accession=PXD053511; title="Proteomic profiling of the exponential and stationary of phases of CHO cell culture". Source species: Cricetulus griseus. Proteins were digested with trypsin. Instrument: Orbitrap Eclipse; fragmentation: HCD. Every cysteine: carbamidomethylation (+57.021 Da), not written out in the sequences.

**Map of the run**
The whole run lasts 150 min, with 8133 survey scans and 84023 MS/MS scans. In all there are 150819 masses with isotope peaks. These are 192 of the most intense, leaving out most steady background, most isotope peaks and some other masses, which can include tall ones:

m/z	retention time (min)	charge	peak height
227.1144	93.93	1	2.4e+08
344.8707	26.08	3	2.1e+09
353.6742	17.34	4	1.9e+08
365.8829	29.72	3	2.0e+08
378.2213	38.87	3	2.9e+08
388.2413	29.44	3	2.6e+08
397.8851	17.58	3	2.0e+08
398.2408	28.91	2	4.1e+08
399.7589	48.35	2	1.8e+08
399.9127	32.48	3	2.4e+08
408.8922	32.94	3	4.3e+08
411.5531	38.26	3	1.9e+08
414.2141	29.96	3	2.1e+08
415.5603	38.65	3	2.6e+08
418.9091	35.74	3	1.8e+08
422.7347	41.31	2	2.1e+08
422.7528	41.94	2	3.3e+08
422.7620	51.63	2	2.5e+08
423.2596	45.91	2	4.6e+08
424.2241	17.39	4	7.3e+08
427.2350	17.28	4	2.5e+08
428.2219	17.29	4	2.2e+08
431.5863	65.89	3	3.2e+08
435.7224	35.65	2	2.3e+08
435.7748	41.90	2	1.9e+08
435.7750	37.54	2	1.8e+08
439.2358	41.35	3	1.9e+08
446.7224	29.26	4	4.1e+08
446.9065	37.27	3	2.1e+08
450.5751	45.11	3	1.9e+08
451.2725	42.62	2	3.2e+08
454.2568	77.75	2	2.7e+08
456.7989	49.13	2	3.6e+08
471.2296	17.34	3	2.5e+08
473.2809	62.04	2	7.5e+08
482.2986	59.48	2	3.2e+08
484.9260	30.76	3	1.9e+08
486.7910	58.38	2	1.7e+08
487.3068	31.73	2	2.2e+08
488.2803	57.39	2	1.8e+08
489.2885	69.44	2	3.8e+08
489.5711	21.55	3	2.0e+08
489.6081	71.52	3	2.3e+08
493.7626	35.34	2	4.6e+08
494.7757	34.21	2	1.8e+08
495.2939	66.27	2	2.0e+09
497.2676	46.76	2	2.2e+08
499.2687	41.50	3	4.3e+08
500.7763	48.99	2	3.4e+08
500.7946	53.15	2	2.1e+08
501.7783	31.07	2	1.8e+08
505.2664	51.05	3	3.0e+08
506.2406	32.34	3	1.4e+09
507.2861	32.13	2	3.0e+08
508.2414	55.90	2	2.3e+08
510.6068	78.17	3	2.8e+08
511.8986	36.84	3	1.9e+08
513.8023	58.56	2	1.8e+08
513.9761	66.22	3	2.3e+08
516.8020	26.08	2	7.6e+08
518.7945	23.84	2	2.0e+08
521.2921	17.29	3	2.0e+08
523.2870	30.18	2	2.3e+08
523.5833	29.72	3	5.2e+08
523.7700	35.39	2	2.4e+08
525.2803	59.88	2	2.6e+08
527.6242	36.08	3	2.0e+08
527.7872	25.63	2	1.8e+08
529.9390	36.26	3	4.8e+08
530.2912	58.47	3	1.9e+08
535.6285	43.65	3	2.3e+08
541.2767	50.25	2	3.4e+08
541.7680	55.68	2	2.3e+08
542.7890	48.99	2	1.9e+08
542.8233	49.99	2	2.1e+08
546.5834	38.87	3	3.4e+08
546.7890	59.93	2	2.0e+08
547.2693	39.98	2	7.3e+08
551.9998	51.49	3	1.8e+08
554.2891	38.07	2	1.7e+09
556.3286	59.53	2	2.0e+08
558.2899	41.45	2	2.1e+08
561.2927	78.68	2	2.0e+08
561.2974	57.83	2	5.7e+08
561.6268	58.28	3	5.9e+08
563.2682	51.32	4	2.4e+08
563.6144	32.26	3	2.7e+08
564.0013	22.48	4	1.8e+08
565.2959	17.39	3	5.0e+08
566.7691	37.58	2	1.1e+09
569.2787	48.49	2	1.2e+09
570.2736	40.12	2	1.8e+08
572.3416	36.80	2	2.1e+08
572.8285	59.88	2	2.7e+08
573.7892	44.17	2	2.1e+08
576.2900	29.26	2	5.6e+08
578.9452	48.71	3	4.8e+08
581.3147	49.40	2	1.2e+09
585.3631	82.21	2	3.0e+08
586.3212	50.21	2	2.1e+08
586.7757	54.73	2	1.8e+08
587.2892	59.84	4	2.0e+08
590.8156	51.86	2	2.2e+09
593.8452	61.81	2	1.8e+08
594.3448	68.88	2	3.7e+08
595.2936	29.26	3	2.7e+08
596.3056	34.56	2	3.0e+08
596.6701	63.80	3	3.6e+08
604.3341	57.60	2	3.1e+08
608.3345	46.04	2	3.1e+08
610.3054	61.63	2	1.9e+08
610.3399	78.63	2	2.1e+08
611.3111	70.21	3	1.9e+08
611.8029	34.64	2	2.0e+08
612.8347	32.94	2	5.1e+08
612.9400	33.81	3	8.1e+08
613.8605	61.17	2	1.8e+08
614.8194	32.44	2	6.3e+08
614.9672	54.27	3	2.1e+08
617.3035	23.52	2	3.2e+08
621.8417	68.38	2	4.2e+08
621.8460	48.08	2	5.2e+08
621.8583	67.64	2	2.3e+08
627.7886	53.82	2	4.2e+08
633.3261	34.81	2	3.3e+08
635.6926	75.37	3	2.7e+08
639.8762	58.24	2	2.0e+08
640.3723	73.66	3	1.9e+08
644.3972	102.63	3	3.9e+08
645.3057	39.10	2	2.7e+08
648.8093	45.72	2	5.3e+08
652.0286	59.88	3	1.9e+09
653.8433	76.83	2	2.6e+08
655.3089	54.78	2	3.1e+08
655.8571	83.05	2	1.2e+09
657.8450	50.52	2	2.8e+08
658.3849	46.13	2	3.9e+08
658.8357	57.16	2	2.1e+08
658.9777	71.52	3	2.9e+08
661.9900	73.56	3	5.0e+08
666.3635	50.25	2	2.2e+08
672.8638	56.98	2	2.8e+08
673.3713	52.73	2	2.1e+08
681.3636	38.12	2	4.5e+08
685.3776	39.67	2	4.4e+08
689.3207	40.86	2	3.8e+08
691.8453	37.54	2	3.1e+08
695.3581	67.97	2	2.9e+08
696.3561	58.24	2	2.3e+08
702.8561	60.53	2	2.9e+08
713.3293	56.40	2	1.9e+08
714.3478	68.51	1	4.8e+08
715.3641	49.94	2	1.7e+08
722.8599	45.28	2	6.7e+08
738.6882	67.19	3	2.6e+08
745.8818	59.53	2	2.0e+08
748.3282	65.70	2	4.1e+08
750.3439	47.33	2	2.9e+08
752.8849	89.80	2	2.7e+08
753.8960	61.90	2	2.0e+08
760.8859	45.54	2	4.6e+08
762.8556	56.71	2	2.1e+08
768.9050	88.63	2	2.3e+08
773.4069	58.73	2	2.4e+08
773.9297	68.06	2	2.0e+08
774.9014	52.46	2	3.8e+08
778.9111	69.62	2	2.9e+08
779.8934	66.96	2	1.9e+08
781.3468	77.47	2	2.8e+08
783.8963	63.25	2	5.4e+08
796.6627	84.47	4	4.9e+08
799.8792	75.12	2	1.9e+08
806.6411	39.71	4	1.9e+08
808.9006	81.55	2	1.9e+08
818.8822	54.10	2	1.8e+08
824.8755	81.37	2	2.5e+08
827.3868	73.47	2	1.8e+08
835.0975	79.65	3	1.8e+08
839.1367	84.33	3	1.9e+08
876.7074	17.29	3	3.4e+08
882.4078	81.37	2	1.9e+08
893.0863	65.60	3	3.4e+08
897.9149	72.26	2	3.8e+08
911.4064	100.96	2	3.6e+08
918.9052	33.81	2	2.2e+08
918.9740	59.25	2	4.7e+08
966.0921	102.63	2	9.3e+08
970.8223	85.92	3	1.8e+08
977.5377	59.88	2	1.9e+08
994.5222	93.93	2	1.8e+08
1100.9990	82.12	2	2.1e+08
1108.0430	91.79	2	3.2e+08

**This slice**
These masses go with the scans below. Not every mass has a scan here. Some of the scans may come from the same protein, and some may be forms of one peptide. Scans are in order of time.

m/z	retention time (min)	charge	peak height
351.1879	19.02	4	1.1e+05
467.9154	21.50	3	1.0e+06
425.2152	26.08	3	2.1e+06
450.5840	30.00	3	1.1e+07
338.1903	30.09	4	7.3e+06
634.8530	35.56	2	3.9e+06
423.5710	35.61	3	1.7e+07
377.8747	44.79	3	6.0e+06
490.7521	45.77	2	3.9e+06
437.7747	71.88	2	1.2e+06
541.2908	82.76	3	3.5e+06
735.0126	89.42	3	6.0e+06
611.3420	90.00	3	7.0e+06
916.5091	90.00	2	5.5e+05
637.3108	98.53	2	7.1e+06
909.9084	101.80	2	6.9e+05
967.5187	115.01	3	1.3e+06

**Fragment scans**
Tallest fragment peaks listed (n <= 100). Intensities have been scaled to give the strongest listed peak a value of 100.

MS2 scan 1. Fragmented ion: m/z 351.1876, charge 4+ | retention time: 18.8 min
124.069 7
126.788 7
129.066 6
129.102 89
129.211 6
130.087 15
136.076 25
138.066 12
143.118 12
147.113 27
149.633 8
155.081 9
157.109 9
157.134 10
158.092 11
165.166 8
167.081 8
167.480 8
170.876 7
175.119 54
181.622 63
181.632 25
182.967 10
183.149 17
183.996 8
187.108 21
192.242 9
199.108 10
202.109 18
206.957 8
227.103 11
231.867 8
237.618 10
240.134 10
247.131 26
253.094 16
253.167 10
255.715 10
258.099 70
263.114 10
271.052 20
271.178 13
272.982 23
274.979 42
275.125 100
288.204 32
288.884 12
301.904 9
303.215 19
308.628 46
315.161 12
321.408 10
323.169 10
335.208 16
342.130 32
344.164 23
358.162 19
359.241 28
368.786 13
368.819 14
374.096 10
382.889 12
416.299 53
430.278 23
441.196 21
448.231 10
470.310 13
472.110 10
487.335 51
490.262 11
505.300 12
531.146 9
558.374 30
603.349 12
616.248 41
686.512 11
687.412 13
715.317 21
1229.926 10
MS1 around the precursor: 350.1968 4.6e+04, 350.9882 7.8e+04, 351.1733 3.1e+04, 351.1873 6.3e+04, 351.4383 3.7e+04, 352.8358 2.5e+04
ID: HHPEDVEAALRK
Confidence: 0.99
Next best: none found
From: Aldo-keto reductase family 1 member A1 (AKR1A1, O70473)
Matched peaks: 147.113 is y1+ | 303.215 is y2+ | 416.299 is y3+ | 487.335 is y4+ | 558.374 is y5+ | 687.412 is y6+ | 275.125 is b2+ | 138.066 is b2++ | 616.248 is b5+ | 308.628 is b5++ | 715.317 is b6+ | 358.162 is b6++ | 129.102 is y1-H2O+ | 130.087 is y1-NH3+ | 470.310 is y4-NH3+ | 271.178 is y5-NH3++ | 335.208 is y6-H2O++ | 247.131 is a2+ | 342.130 is int(PED) | 441.196 is int(PEDV)

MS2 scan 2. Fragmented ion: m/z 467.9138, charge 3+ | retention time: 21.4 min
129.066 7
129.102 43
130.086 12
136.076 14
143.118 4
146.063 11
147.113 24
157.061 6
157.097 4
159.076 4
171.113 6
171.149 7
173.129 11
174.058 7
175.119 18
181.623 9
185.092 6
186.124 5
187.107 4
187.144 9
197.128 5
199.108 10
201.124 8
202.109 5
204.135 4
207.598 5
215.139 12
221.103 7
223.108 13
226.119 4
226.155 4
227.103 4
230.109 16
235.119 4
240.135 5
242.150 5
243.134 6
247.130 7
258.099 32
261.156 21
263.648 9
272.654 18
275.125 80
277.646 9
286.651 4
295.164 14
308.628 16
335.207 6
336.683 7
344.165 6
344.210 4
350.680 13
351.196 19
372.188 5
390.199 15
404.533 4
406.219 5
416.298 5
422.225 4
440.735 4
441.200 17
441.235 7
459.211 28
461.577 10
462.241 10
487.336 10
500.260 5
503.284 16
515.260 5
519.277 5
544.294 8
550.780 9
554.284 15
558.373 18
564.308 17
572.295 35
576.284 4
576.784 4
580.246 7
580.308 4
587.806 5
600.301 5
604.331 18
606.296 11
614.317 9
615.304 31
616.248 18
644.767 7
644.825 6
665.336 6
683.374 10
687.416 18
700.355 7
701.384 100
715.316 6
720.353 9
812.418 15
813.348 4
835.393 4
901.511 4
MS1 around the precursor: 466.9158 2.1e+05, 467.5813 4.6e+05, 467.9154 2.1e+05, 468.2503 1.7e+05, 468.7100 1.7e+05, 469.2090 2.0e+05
Same neutral mass as scan 1, in a different charge state, but 3 min later. Recurring here: scan 1's b5+, b5++, b6+, y1+, y3+, y4+, y5+ and y6+.
ID: HHPEDVEAALRK
Confidence: 0.99
Next best: none found
From: Aldo-keto reductase family 1 member A1 (AKR1A1, O70473)
Matched peaks: 147.113 is y1+ | 416.298 is y3+ | 487.336 is y4+ | 558.373 is y5+ | 687.416 is y6+ | 344.210 is y6++ | 901.511 is y8+ | 564.308 is y10++ | 422.225 is y11+++ | 275.125 is b2+ | 616.248 is b5+ | 308.628 is b5++ | 715.316 is b6+ | 129.102 is y1-H2O+ | 130.086 is y1-NH3+ | 335.207 is y6-H2O++ | 247.130 is a2+ | 462.241 is precursor-NH3+++ | 441.200 is int(PEDV)
Probably mixed in: HHPSIQPTLEGGK [z=3] - 204.135 is y2+ | 261.156 is y3+ | 390.199 is y4+ | 459.211 is b4+ | 503.284 is y5+ | 572.295 is b5+ | 604.331 is y6+ | 700.355 is b6+ | 701.384 is y7+

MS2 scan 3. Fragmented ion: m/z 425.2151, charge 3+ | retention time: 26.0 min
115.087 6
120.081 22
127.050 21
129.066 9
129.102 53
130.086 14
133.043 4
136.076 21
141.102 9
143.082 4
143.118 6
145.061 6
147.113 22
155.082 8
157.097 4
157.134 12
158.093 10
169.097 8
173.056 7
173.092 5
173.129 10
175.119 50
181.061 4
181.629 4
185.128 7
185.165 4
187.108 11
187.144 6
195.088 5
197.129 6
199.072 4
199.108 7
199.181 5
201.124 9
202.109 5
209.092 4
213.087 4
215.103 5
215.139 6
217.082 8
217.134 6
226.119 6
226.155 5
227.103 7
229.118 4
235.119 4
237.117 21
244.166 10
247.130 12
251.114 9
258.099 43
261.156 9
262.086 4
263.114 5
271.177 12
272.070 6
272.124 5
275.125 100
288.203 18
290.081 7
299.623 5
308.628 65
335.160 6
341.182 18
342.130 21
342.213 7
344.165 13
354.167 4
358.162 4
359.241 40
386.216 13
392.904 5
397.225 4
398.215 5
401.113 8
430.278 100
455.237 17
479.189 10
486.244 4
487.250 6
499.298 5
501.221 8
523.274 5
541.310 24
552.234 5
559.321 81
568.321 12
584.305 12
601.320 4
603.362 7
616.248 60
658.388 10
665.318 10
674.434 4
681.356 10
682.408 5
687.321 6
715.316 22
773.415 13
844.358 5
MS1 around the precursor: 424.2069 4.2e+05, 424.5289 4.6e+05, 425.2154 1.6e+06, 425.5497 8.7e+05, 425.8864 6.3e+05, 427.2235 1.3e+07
Relative to scan 2, the neutral mass is about 128.10 Da lighter. Shared peaks include scan 2's b2+, b5+, b5++ and b6+. Shifted by that mass: that scan's y3+ to 288.203 (y2+ here), y4+ to 359.241 (y3+ here), y5+ to 430.278 (y4+ here), y6+ to 559.321 (y5+ here), y8+ to 773.415 (y7+ here).
ID: HHPEDVEAALR
Confidence: 0.99
Next best: none found
From: Aldo-keto reductase family 1 member A1 (AKR1A1, O70473)
Matched peaks: 175.119 is y1+ | 288.203 is y2+ | 359.241 is y3+ | 430.278 is y4+ | 559.321 is y5+ | 658.388 is y6+ | 773.415 is y7+ | 275.125 is b2+ | 501.221 is b4+ | 251.114 is b4++ | 616.248 is b5+ | 308.628 is b5++ | 715.316 is b6+ | 358.162 is b6++ | 844.358 is b7+ | 158.093 is y1-NH3+ | 271.177 is y2-NH3+ | 342.213 is y3-NH3+ | 541.310 is y5-H2O+ | 354.167 is b3-H2O+ | 299.623 is b5-H2O++ | 247.130 is a2+ | 687.321 is a6+ | 115.087 is int(AA-CO) | 143.082 is int(AA) | 157.134 is int(AL-CO) | 185.128 is int(AL) | 187.108 is int(DV-CO) | 199.108 is int(PE-CO) | 201.124 is int(VE-CO) | 209.092 is int(PE-H2O) | 215.103 is int(DV) | 227.103 is int(PE) | 229.118 is int(VE) | 235.119 is int(HP) | 272.124 is int(EAA) | 342.130 is int(PED) | 479.189 is int(HPED)

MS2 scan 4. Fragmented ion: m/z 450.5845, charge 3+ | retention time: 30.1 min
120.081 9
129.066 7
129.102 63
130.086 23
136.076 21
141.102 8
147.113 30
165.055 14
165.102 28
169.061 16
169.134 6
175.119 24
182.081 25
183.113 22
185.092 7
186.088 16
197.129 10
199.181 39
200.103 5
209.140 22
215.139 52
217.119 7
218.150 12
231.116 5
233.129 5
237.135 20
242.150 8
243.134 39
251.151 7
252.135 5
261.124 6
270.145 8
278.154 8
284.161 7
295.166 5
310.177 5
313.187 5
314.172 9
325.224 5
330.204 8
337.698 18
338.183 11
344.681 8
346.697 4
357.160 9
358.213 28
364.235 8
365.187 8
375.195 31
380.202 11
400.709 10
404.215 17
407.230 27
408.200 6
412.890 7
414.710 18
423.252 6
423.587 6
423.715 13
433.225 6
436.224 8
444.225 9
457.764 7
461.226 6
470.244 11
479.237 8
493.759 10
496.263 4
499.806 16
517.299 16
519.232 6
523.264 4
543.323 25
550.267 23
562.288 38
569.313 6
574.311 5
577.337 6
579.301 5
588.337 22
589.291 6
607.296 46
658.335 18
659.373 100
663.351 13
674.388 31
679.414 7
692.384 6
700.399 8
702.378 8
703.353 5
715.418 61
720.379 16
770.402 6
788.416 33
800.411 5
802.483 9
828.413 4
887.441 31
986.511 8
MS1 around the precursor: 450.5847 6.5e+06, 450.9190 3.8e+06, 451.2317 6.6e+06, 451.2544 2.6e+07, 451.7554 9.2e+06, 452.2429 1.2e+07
ID: LIHVSHLNASMK
Confidence: 0.99
Next best: none found
From: NADH dehydrogenase [ubiquinone] 1 alpha subcomplex subunit 9, mitochondrial (Ndufa9, G3GUK6)
Matched peaks: 147.113 is y1+ | 278.154 is y2+ | 365.187 is y3+ | 436.224 is y4+ | 550.267 is y5+ | 663.351 is y6+ | 800.411 is y7+ | 400.709 is y7++ | 887.441 is y8+ | 444.225 is y8++ | 986.511 is y9+ | 493.759 is y9++ | 562.288 is y10++ | 375.195 is y10+++ | 412.890 is y11+++ | 364.235 is b3+ | 457.764 is b8++ | 129.102 is y1-H2O+ | 130.086 is y1-NH3+ | 261.124 is y2-NH3+ | 199.181 is a2+
Probably mixed in: LEAALGEAK [z=2] - 218.150 is y2+ | 243.134 is b2+ | 314.172 is b3+ | 404.215 is y4+ | 517.299 is y5+ | 588.337 is y6+ | 659.373 is y7+ | 788.416 is y8+

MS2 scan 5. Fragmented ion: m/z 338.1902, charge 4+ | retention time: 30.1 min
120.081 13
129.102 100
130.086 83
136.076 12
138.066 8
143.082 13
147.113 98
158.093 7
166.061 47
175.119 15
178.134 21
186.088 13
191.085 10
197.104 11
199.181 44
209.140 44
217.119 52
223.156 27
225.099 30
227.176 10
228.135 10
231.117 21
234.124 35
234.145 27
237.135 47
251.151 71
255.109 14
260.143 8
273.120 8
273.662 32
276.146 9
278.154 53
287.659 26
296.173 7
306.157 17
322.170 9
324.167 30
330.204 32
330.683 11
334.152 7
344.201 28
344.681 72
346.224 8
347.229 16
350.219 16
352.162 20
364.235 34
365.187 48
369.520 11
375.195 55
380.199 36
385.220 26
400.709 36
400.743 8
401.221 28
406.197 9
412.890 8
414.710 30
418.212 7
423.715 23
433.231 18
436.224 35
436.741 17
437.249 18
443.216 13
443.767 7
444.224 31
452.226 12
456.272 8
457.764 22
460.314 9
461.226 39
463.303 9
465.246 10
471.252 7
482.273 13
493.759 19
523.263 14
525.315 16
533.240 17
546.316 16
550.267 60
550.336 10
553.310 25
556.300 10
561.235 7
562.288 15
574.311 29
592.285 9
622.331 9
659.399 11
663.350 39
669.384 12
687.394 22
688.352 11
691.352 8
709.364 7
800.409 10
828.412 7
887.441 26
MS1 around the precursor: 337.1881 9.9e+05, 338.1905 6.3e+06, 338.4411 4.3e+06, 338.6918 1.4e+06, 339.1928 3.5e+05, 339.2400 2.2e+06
The same neutral mass as scan 4, at another charge and at about the same time. Shared peaks include that scan's y7+, y7++, y8+, y8++, y9++, y10++, y10+++ and y11+++.
ID: LIHVSHLNASMK
Confidence: 0.99
Next best: none found
From: NADH dehydrogenase [ubiquinone] 1 alpha subcomplex subunit 9, mitochondrial (Ndufa9, G3GUK6)
Matched peaks: 147.113 is y1+ | 278.154 is y2+ | 365.187 is y3+ | 436.224 is y4+ | 550.267 is y5+ | 663.350 is y6+ | 800.409 is y7+ | 400.709 is y7++ | 887.441 is y8+ | 444.224 is y8++ | 493.759 is y9++ | 562.288 is y10++ | 375.195 is y10+++ | 412.890 is y11+++ | 227.176 is b2+ | 364.235 is b3+ | 463.303 is b4+ | 550.336 is b5+ | 687.394 is b6+ | 344.201 is b6++ | 400.743 is b7++ | 457.764 is b8++ | 129.102 is y1-H2O+ | 130.086 is y1-NH3+ | 260.143 is y2-H2O+ | 418.212 is y4-H2O+ | 533.240 is y5-NH3+ | 346.224 is b3-H2O+ | 669.384 is b6-H2O+ | 199.181 is a2+ | 659.399 is a6+ | 255.109 is int(NAS-H2O) | 273.120 is int(NAS) | 306.157 is int(HVS-H2O) | 324.167 is int(HVS) | 350.219 is int(IHV) | 437.249 is int(IHVS) | 452.226 is int(SHLN) | 461.226 is int(HVSH)

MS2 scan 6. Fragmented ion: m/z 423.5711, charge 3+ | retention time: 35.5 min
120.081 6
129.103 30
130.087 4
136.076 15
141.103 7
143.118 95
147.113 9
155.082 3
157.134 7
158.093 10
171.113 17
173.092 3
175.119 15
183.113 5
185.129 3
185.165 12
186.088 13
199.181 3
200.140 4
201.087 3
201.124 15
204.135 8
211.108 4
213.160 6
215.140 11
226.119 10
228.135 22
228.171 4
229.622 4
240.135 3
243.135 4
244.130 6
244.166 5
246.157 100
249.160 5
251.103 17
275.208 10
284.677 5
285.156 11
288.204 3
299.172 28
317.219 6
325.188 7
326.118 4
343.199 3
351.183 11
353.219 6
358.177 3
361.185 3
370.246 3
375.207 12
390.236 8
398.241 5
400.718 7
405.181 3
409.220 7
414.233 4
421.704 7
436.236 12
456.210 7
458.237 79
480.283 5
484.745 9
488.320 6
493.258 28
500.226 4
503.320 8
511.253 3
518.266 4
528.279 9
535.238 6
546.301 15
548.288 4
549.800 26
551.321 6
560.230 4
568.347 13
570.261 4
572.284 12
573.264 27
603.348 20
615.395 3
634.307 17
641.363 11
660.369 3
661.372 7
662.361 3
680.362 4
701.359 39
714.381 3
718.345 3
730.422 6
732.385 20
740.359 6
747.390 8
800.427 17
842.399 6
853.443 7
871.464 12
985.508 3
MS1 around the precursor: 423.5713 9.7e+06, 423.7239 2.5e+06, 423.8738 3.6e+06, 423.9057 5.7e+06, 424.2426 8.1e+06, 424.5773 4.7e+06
ID: GIINAVKDPDAR
Confidence: 0.99
Next best: none found
From: NADH dehydrogenase [ubiquinone] 1 alpha subcomplex subunit 9, mitochondrial (Ndufa9, G3GUK6)
Matched peaks: 175.119 is y1+ | 246.157 is y2+ | 361.185 is y3+ | 458.237 is y4+ | 229.622 is y4++ | 573.264 is y5+ | 701.359 is y6+ | 351.183 is y6++ | 800.427 is y7+ | 400.718 is y7++ | 871.464 is y8+ | 436.236 is y8++ | 985.508 is y9+ | 493.258 is y9++ | 549.800 is y10++ | 171.113 is b2+ | 398.241 is b4+ | 568.347 is b6+ | 158.093 is y1-NH3+ | 484.745 is y9-NH3++ | 551.321 is b6-NH3+ | 143.118 is a2+ | 370.246 is a4+ | 186.088 is int(NA) | 200.140 is int(IN-CO) | 228.135 is int(IN) | 228.171 is int(VK) | 244.130 is int(KD) | 285.156 is int(NAV) | 299.172 is int(INA) | 343.199 is int(VKD) | 414.233 is int(AVKD) | 456.210 is int(KDPD)

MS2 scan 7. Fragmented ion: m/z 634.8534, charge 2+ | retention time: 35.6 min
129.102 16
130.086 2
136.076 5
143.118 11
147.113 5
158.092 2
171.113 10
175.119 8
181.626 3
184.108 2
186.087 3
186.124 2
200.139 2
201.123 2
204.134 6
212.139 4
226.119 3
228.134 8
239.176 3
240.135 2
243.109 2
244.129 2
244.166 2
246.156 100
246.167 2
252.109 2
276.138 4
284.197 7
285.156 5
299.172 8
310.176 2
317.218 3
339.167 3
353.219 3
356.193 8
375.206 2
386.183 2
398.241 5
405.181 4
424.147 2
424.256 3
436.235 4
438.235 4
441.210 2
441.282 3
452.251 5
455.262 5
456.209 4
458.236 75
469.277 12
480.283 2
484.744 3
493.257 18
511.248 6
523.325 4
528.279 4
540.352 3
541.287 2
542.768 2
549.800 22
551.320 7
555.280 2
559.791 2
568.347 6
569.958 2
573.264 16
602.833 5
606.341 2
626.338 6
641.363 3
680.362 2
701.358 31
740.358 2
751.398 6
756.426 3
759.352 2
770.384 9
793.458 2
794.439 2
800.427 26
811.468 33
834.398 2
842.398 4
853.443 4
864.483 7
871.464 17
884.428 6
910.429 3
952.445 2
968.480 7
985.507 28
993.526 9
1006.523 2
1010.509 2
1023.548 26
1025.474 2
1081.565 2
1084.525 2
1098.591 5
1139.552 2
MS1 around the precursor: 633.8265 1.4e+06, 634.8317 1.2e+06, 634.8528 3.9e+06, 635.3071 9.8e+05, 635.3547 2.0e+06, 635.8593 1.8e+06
Same neutral mass as scan 6, in a different charge state and at about the same time. Shared peaks include scan 6's y5+, y6+, y7+, y8+, y8++, y9+, y9++ and y10++.
ID: GIINAVKDPDAR
Confidence: 0.99
Next best: none found
From: NADH dehydrogenase [ubiquinone] 1 alpha subcomplex subunit 9, mitochondrial (Ndufa9, G3GUK6)
Matched peaks: 175.119 is y1+ | 246.156 is y2+ | 458.236 is y4+ | 573.264 is y5+ | 701.358 is y6+ | 800.427 is y7+ | 871.464 is y8+ | 436.235 is y8++ | 985.507 is y9+ | 493.257 is y9++ | 1098.591 is y10+ | 549.800 is y10++ | 606.341 is y11++ | 171.113 is b2+ | 284.197 is b3+ | 398.241 is b4+ | 469.277 is b5+ | 568.347 is b6+ | 811.468 is b8+ | 1023.548 is b10+ | 158.092 is y1-NH3+ | 441.210 is y4-NH3+ | 968.480 is y9-NH3+ | 484.744 is y9-NH3++ | 1081.565 is y10-NH3+ | 541.287 is y10-NH3++ | 452.251 is b5-NH3+ | 551.320 is b6-NH3+ | 793.458 is b8-H2O+ | 794.439 is b8-NH3+ | 1006.523 is b10-NH3+ | 143.118 is a2+ | 441.282 is a5+ | 540.352 is a6+ | 626.338 is precursor-NH3++ | 186.087 is int(NA) | 200.139 is int(IN-CO) | 228.134 is int(IN) | 244.129 is int(KD) | 285.156 is int(NAV) | 299.172 is int(INA) | 456.209 is int(KDPD)

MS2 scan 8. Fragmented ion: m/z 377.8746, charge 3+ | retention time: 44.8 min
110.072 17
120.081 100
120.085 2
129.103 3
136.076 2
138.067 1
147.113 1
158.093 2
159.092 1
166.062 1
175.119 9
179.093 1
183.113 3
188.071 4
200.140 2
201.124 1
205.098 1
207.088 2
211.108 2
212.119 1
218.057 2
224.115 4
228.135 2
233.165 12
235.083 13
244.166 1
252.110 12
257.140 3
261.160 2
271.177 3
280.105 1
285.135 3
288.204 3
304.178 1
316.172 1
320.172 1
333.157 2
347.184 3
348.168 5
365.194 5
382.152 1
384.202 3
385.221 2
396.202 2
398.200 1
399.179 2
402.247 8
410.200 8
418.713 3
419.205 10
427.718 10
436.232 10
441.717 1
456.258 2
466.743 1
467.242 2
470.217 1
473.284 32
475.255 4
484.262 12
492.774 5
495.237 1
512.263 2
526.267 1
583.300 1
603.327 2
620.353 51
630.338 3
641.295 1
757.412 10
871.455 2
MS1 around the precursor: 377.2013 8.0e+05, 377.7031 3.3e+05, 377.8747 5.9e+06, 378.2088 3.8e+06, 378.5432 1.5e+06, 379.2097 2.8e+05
ID: FLNHFANIR
Confidence: 0.99
Next best: none found
From: NADH dehydrogenase [ubiquinone] 1 alpha subcomplex subunit 9, mitochondrial (Ndufa9, G3GUK6)
Matched peaks: 175.119 is y1+ | 288.204 is y2+ | 402.247 is y3+ | 473.284 is y4+ | 620.353 is y5+ | 757.412 is y6+ | 871.455 is y7+ | 436.232 is y7++ | 492.774 is y8++ | 261.160 is b2+ | 512.263 is b4+ | 158.093 is y1-NH3+ | 271.177 is y2-NH3+ | 385.221 is y3-NH3+ | 456.258 is y4-NH3+ | 603.327 is y5-NH3+ | 427.718 is y7-NH3++ | 484.262 is y8-NH3++ | 495.237 is b4-NH3+ | 233.165 is a2+ | 200.140 is int(LN-CO) | 224.115 is int(NH-CO) | 228.135 is int(LN) | 252.110 is int(NH) | 257.140 is int(HF-CO) | 285.135 is int(HF) | 333.157 is int(FAN) | 365.194 is int(LNH) | 399.179 is int(NHF) | 470.217 is int(NHFA) | 110.072 is immonium H | 120.081 is immonium F

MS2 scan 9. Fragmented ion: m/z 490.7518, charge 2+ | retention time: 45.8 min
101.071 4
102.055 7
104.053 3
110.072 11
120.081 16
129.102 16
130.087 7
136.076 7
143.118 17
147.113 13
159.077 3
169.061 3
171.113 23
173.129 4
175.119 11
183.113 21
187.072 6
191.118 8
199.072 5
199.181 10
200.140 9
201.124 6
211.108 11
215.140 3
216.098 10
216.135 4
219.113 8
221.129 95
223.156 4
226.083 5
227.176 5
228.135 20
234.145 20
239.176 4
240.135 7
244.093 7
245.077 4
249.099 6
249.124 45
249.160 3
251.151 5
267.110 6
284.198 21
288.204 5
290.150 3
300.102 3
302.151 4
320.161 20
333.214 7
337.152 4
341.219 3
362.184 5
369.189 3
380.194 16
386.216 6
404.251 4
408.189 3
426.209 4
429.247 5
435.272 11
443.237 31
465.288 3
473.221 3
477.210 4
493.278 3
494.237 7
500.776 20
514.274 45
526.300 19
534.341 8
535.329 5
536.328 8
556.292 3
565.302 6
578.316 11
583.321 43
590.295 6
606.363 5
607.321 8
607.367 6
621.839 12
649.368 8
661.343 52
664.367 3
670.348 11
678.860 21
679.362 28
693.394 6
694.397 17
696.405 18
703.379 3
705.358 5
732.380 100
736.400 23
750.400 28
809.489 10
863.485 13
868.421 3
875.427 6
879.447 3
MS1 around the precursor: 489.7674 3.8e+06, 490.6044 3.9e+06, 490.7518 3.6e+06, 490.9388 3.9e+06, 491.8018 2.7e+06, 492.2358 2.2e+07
ID: TFAFAGPNR
Confidence: 0.99
Next best: none found
From: NADH dehydrogenase [ubiquinone] 1 alpha subcomplex subunit 9, mitochondrial (Ndufa9, G3GUK6)
Matched peaks: 175.119 is y1+ | 386.216 is y3+ | 443.237 is y4+ | 514.274 is y5+ | 661.343 is y6+ | 732.380 is y7+ | 879.447 is y8+ | 249.124 is b2+ | 320.161 is b3+ | 369.189 is y3-NH3+ | 426.209 is y4-NH3+ | 302.151 is b3-H2O+ | 221.129 is a2+ | 290.150 is int(AFA) | 120.081 is immonium F
Probably mixed in: LNLEHIATSSAVSK [z=3] - 147.113 is y1+ | 228.135 is b2+ | 234.145 is y2+ | 333.214 is y3+ | 341.219 is b3+ | 404.251 is y4+ | 578.316 is y6+ | 607.321 is b5+ | 679.362 is y7+ | 750.400 is y8+ | 863.485 is y9+

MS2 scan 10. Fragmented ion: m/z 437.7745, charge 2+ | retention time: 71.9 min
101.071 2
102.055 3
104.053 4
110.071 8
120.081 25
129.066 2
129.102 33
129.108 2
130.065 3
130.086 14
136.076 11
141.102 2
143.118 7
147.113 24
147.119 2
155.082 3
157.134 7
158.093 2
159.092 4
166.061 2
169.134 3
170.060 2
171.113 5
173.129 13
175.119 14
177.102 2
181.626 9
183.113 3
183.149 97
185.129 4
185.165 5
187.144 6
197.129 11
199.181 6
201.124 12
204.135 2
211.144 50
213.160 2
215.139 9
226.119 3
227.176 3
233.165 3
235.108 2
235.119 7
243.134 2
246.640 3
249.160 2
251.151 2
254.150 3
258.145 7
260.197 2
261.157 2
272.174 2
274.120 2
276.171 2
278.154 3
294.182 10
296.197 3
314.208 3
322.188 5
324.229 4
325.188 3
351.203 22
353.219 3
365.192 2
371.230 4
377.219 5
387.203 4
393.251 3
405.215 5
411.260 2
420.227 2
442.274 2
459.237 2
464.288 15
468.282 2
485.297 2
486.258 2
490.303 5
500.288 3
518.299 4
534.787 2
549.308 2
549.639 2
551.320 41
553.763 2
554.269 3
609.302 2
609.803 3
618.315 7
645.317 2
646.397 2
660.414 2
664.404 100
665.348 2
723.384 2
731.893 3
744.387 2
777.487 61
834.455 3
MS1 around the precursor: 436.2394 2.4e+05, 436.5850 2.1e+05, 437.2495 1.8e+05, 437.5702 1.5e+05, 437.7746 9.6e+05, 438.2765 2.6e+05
ID: PLISLGFK
Confidence: 0.99
Next best: none found
From: NADH dehydrogenase [ubiquinone] 1 alpha subcomplex subunit 9, mitochondrial (Ndufa9, G3GUK6)
Matched peaks: 147.113 is y1+ | 294.182 is y2+ | 351.203 is y3+ | 464.288 is y4+ | 551.320 is y5+ | 664.404 is y6+ | 777.487 is y7+ | 211.144 is b2+ | 324.229 is b3+ | 411.260 is b4+ | 129.102 is y1-H2O+ | 130.086 is y1-NH3+ | 276.171 is y2-H2O+ | 646.397 is y6-H2O+ | 393.251 is b4-H2O+ | 183.149 is a2+ | 143.118 is int(LG-CO) | 171.113 is int(LG) | 173.129 is int(IS-CO) | 183.113 is int(IS-H2O) | 199.181 is int(LI-CO) | 201.124 is int(IS) | 227.176 is int(LI) | 258.145 is int(SLG) | 296.197 is int(LIS-H2O) | 314.208 is int(LIS) | 371.230 is int(ISLG) | 405.215 is int(SLGF) | 120.081 is immonium F

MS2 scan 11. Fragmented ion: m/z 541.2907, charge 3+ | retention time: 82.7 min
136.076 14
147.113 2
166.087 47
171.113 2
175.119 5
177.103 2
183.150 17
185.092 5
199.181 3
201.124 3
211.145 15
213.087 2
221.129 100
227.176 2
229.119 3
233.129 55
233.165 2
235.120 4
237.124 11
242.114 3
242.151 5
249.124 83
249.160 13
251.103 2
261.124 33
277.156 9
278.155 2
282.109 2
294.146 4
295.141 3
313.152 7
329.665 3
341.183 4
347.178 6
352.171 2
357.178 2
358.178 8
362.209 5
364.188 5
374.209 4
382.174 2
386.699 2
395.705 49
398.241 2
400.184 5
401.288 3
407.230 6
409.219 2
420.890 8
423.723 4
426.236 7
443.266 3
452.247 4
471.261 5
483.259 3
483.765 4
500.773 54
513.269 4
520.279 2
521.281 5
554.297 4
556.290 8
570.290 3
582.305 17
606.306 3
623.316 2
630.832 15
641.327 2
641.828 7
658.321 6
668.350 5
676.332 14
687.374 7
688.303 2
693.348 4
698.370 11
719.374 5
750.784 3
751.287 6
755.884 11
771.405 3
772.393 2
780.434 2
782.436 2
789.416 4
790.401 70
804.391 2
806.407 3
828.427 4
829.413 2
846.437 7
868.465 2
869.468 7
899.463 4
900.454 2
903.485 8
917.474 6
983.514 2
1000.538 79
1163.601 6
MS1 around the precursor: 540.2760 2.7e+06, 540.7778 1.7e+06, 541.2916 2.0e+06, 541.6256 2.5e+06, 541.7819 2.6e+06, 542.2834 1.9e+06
ID: TFIPYPLPHFAYR
Confidence: 0.99
Next best: none found
From: NADH dehydrogenase [ubiquinone] 1 alpha subcomplex subunit 9, mitochondrial (Ndufa9, G3GUK6)
Matched peaks: 175.119 is y1+ | 409.219 is y3+ | 556.290 is y4+ | 693.348 is y5+ | 347.178 is y5++ | 790.401 is y6+ | 395.705 is y6++ | 903.485 is y7+ | 452.247 is y7++ | 1000.538 is y8+ | 500.773 is y8++ | 1163.601 is y9+ | 582.305 is y9++ | 630.832 is y10++ | 420.890 is y10+++ | 687.374 is y11++ | 249.124 is b2+ | 362.209 is b3+ | 719.374 is b6+ | 983.514 is y8-NH3+ | 221.129 is a2+ | 183.150 is int(IP-CO) | 211.145 is int(IP) | 233.129 is int(PY-CO) | 235.120 is int(PH) | 261.124 is int(PY) | 358.178 is int(PYP) | 374.209 is int(IPY) | 471.261 is int(IPYP) | 136.076 is immonium Y

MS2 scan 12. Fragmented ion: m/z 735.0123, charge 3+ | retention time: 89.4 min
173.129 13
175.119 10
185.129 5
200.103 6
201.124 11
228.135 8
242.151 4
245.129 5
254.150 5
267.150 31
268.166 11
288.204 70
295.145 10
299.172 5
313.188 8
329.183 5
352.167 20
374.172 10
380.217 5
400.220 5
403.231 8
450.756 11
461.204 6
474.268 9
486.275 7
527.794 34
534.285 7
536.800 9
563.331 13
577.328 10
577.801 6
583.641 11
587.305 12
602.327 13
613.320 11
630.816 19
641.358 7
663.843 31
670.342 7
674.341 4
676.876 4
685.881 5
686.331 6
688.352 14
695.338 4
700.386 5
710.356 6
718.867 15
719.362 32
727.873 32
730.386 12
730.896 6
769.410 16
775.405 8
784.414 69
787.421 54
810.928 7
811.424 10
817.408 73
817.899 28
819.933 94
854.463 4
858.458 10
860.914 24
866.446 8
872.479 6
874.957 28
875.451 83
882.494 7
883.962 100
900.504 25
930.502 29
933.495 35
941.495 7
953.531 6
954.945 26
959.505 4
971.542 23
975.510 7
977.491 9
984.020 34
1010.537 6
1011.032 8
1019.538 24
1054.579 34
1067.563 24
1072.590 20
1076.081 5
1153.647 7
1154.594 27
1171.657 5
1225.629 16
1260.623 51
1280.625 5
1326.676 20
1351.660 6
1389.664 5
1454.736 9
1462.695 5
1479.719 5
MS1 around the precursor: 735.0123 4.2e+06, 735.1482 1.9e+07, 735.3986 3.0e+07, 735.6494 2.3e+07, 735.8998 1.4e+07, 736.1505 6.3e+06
ID: FFGMSPFEPWTTEDKVER
Confidence: 0.99
Next best: none found
From: NADH dehydrogenase [ubiquinone] 1 alpha subcomplex subunit 9, mitochondrial (Ndufa9, G3GUK6)
Matched peaks: 175.119 is y1+ | 403.231 is y3+ | 977.491 is y8+ | 1260.623 is y10+ | 630.816 is y10++ | 1389.664 is y11+ | 695.338 is y11++ | 860.914 is y14++ | 954.945 is y16++ | 295.145 is b2+ | 352.167 is b3+ | 686.331 is y11-H2O++ | 267.150 is a2+
Probably mixed in: LSKEETVLATVQALQTASHLSQQADLR [z=4] - 201.124 is b2+ | 288.204 is y2+ | 474.268 is y4+ | 587.305 is b5+ | 602.327 is y5+ | 688.352 is b6+ | 730.386 is y6+ | 787.421 is b7+ | 900.504 is b8+ | 930.502 is y8+ | 971.542 is b9+ | 1067.563 is y9+ | 1072.590 is b10+ | 1154.594 is y10+ | 1171.657 is b11+ | 1225.629 is y11+ | 1326.676 is y12+ | 1454.736 is y13+

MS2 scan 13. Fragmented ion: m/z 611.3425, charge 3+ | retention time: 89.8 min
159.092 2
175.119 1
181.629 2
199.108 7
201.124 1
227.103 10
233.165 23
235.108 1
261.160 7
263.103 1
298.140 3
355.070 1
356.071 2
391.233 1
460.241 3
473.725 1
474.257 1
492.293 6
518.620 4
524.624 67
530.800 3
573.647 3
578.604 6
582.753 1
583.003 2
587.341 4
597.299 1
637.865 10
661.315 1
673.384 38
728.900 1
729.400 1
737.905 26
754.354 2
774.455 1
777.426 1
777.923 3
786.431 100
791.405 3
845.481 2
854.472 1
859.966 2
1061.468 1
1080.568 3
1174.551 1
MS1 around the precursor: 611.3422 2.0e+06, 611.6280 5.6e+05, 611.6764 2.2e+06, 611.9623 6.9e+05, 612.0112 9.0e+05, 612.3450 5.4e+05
ID: LFPEATIIRPSDIFGR
Confidence: 0.99
Next best: none found
From: NADH dehydrogenase [ubiquinone] 1 alpha subcomplex subunit 9, mitochondrial (Ndufa9, G3GUK6)
Matched peaks: 175.119 is y1+ | 492.293 is y4+ | 791.405 is y7+ | 474.257 is y8++ | 530.800 is y9++ | 587.341 is y10++ | 637.865 is y11++ | 673.384 is y12++ | 737.905 is y13++ | 786.431 is y14++ | 524.624 is y14+++ | 859.966 is y15++ | 573.647 is y15+++ | 261.160 is b2+ | 728.900 is y13-H2O++ | 777.426 is y14-H2O++ | 777.923 is y14-NH3++ | 233.165 is a2+ | 199.108 is int(PE-CO) | 227.103 is int(PE) | 298.140 is int(PEA) | 729.400 is y13-H2O++ iso1
Probably mixed in: VPEWFLDYWHPSEK [z=3] - 460.241 is y4+ | 597.299 is y5+ | 1061.468 is y8+ | 1174.551 is y9+

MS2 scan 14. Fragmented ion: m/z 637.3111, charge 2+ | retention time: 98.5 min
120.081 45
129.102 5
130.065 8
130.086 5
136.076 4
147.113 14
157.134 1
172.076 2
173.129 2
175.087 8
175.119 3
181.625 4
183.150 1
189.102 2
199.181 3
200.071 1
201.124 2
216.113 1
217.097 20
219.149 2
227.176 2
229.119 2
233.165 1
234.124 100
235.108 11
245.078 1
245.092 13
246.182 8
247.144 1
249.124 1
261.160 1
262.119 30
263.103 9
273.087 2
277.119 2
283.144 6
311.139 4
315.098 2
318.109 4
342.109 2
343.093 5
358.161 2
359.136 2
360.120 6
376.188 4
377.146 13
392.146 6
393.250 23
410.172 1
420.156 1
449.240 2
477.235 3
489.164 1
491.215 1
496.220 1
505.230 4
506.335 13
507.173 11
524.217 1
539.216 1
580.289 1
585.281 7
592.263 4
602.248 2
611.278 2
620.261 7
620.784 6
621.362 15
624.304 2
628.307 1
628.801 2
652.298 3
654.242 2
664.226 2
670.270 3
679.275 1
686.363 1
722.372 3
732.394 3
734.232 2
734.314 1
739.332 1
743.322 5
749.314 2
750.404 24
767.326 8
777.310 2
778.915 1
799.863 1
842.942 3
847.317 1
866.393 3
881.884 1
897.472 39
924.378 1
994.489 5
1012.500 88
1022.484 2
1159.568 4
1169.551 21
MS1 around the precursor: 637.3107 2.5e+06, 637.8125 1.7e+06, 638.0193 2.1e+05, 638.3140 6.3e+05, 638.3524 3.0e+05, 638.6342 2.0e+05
ID: NFDFEDIFVK
Confidence: 0.99
Next best: none found
From: NADH dehydrogenase [ubiquinone] 1 alpha subcomplex subunit 9, mitochondrial (Ndufa9, G3GUK6)
Matched peaks: 147.113 is y1+ | 246.182 is y2+ | 393.250 is y3+ | 506.335 is y4+ | 621.362 is y5+ | 750.404 is y6+ | 897.472 is y7+ | 449.240 is y7++ | 1012.500 is y8+ | 1159.568 is y9+ | 580.289 is y9++ | 262.119 is b2+ | 377.146 is b3+ | 524.217 is b4+ | 129.102 is y1-H2O+ | 130.086 is y1-NH3+ | 732.394 is y6-H2O+ | 994.489 is y8-H2O+ | 245.092 is b2-NH3+ | 359.136 is b3-H2O+ | 360.120 is b3-NH3+ | 234.124 is a2+ | 496.220 is a4+ | 628.307 is precursor-H2O++ | 628.801 is precursor-NH3++ | 201.124 is int(DI-CO) | 219.149 is int(FV-CO) | 229.119 is int(DI) | 233.165 is int(IF-CO) | 235.108 is int(FD-CO) | 245.078 is int(ED) | 247.144 is int(FV) | 249.124 is int(FE-CO) | 261.160 is int(IF) | 263.103 is int(FD) | 277.119 is int(FE) | 358.161 is int(EDI) | 376.188 is int(DIF) | 392.146 is int(DFE) | 410.172 is int(FDF) | 505.230 is int(FEDI) | 507.173 is int(DFED) | 539.216 is int(FDFE) | 120.081 is immonium F

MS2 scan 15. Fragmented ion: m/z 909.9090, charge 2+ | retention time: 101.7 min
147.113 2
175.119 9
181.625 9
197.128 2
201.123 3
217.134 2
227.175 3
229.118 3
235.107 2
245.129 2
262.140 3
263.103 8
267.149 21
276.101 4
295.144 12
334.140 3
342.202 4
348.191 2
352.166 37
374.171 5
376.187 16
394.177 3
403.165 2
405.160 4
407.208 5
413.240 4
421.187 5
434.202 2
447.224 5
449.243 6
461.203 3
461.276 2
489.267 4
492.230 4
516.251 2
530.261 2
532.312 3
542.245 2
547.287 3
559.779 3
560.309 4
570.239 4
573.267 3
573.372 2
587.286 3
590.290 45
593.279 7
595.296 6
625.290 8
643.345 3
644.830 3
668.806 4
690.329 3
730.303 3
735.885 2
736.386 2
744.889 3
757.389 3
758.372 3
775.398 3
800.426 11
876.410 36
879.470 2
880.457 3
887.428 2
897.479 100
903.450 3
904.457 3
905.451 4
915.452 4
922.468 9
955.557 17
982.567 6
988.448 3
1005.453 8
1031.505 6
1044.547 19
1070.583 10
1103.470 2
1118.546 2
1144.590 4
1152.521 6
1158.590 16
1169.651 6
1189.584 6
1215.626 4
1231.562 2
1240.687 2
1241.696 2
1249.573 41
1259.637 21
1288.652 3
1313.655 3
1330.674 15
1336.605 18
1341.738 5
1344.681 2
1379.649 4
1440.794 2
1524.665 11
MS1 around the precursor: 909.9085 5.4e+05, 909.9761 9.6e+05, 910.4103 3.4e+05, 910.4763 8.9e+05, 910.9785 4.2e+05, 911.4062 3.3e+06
Relative to scan 12, this peptide measures about 384.21 Da lighter. Recurring here: that scan's b2+ and b3+. Moved by the same mass, divided by the ion's charge: scan 12's y8+ to 593.279 (y5+ here), y10+ to 876.410 (y7+ here), y11+ to 1005.453 (y8+ here), y14++ to 668.806 (y11++ here).
ID: FFGMSPFEPWTTEDK
Confidence: 0.99
Next best: none found
From: NADH dehydrogenase [ubiquinone] 1 alpha subcomplex subunit 9, mitochondrial (Ndufa9, G3GUK6)
Matched peaks: 147.113 is y1+ | 262.140 is y2+ | 492.230 is y4+ | 593.279 is y5+ | 876.410 is y7+ | 1005.453 is y8+ | 1152.521 is y9+ | 1249.573 is y10+ | 625.290 is y10++ | 1336.605 is y11+ | 668.806 is y11++ | 1524.665 is y13+ | 295.144 is b2+ | 352.166 is b3+ | 570.239 is b5+ | 1231.562 is y10-H2O+ | 267.149 is a2+ | 542.245 is a5+ | 276.101 is int(GMS) | 374.171 is int(PFE) | 461.203 is int(SPFE) | 730.303 is int(PWTTED)
Probably mixed in: FDLLATNFPPLPGSSSR [z=2] - 175.119 is y1+ | 263.103 is b2+ | 376.187 is b3+ | 489.267 is b4+ | 560.309 is b5+ | 590.290 is y6+ | 775.398 is b7+ | 800.426 is y8+ | 897.479 is y9+ | 922.468 is b8+ | 1044.547 is y10+ | 1158.590 is y11+ | 1259.637 is y12+ | 1330.674 is y13+

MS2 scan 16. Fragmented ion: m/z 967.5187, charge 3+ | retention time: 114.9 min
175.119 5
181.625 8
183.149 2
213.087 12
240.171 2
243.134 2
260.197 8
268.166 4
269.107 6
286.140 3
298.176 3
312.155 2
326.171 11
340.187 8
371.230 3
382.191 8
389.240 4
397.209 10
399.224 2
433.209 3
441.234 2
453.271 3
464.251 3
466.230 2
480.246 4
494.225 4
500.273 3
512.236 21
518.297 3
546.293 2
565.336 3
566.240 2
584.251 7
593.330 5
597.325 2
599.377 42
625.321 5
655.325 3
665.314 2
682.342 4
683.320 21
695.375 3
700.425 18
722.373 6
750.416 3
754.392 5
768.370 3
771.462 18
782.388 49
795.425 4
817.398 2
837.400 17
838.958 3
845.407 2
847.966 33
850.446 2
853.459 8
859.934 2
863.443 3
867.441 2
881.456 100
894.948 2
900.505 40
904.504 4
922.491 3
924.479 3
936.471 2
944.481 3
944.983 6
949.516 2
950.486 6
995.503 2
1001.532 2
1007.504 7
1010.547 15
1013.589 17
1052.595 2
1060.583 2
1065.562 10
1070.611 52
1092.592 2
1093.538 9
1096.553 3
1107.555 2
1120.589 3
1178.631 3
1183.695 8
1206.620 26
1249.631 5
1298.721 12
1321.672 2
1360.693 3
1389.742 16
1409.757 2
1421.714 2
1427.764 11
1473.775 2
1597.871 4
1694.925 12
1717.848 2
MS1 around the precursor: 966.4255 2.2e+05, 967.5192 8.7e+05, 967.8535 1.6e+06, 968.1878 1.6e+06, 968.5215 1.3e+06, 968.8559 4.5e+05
ID: MHISDVVVPDLPGLEDLGIEATPLELK
Confidence: 0.99
Next best: none found
From: NADH dehydrogenase [ubiquinone] 1 alpha subcomplex subunit 9, mitochondrial (Ndufa9, G3GUK6)
Matched peaks: 260.197 is y2+ | 389.240 is y3+ | 599.377 is y5+ | 700.425 is y6+ | 771.462 is y7+ | 900.505 is y8+ | 1013.589 is y9+ | 1070.611 is y10+ | 1183.695 is y11+ | 1298.721 is y12+ | 1427.764 is y13+ | 1597.871 is y15+ | 1694.925 is y16+ | 847.966 is y16++ | 904.504 is y17++ | 1010.547 is y19++ | 269.107 is b2+ | 382.191 is b3+ | 584.251 is b5+ | 683.320 is b6+ | 782.388 is b7+ | 881.456 is b8+ | 441.234 is b8++ | 1093.538 is b10+ | 1206.620 is b11+ | 1360.693 is b13+ | 1473.775 is b14+ | 1717.848 is b16+ | 944.481 is b18++ | 371.230 is y3-H2O+ | 1052.595 is y10-H2O+ | 1409.757 is y13-H2O+ | 838.958 is y16-H2O++ | 566.240 is b5-H2O+ | 665.314 is b6-H2O+ | 863.443 is b8-H2O+ | 655.325 is a6+ | 754.392 is a7+ | 853.459 is a8+ | 1178.631 is a11+ | 213.087 is int(PD) | 243.134 is int(LE) | 268.166 is int(LPG) | 286.140 is int(DLG) | 312.155 is int(VPD) | 326.171 is int(PDL) | 340.187 is int(PLE) | 397.209 is int(PGLE) | 399.224 is int(DLGI) | 453.271 is int(PLEL) | 480.246 is int(PDLPG) | 512.236 is int(PGLED) | 593.330 is int(PDLPGL) | 625.321 is int(PGLEDL) | 944.983 is b18++ iso1

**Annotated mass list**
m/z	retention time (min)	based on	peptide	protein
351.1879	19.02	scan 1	HHPEDVEAALRK	AKR1A1
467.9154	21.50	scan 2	HHPEDVEAALRK	AKR1A1
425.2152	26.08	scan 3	HHPEDVEAALR	AKR1A1
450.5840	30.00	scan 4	LIHVSHLNASMK	Ndufa9
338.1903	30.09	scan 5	LIHVSHLNASMK	Ndufa9
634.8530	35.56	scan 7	GIINAVKDPDAR	Ndufa9
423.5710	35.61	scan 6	GIINAVKDPDAR	Ndufa9
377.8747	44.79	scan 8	FLNHFANIR	Ndufa9
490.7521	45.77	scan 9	TFAFAGPNR	Ndufa9
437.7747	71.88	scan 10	PLISLGFK	Ndufa9
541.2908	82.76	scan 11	TFIPYPLPHFAYR	Ndufa9
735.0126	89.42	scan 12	FFGMSPFEPWTTEDKVER	Ndufa9
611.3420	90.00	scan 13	LFPEATIIRPSDIFGR	Ndufa9
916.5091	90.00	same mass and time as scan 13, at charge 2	LFPEATIIRPSDIFGR	Ndufa9
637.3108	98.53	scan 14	NFDFEDIFVK	Ndufa9
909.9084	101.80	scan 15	FFGMSPFEPWTTEDK	Ndufa9
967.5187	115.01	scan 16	MHISDVVVPDLPGLEDLGIEATPLELK	Ndufa9

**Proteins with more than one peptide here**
- Scans 1, 2 and 3: 2 peptides of Aldo-keto reductase family 1 member A1 (AKR1A1, O70473). These scans cover residues 85-96 of its 324 residues.
- Scans 4, 5, 6, 7, 8, 9, 10, 11, 12, 13, 14, 15 and 16: 11 peptides of NADH dehydrogenase [ubiquinone] 1 alpha subcomplex subunit 9, mitochondrial (Ndufa9, G3GUK6). These scans cover residues 138-147, 164-175, 194-209, 213-221, 227-234, 248-259, 262-270, 287-299 and 304-348 of its 377 residues.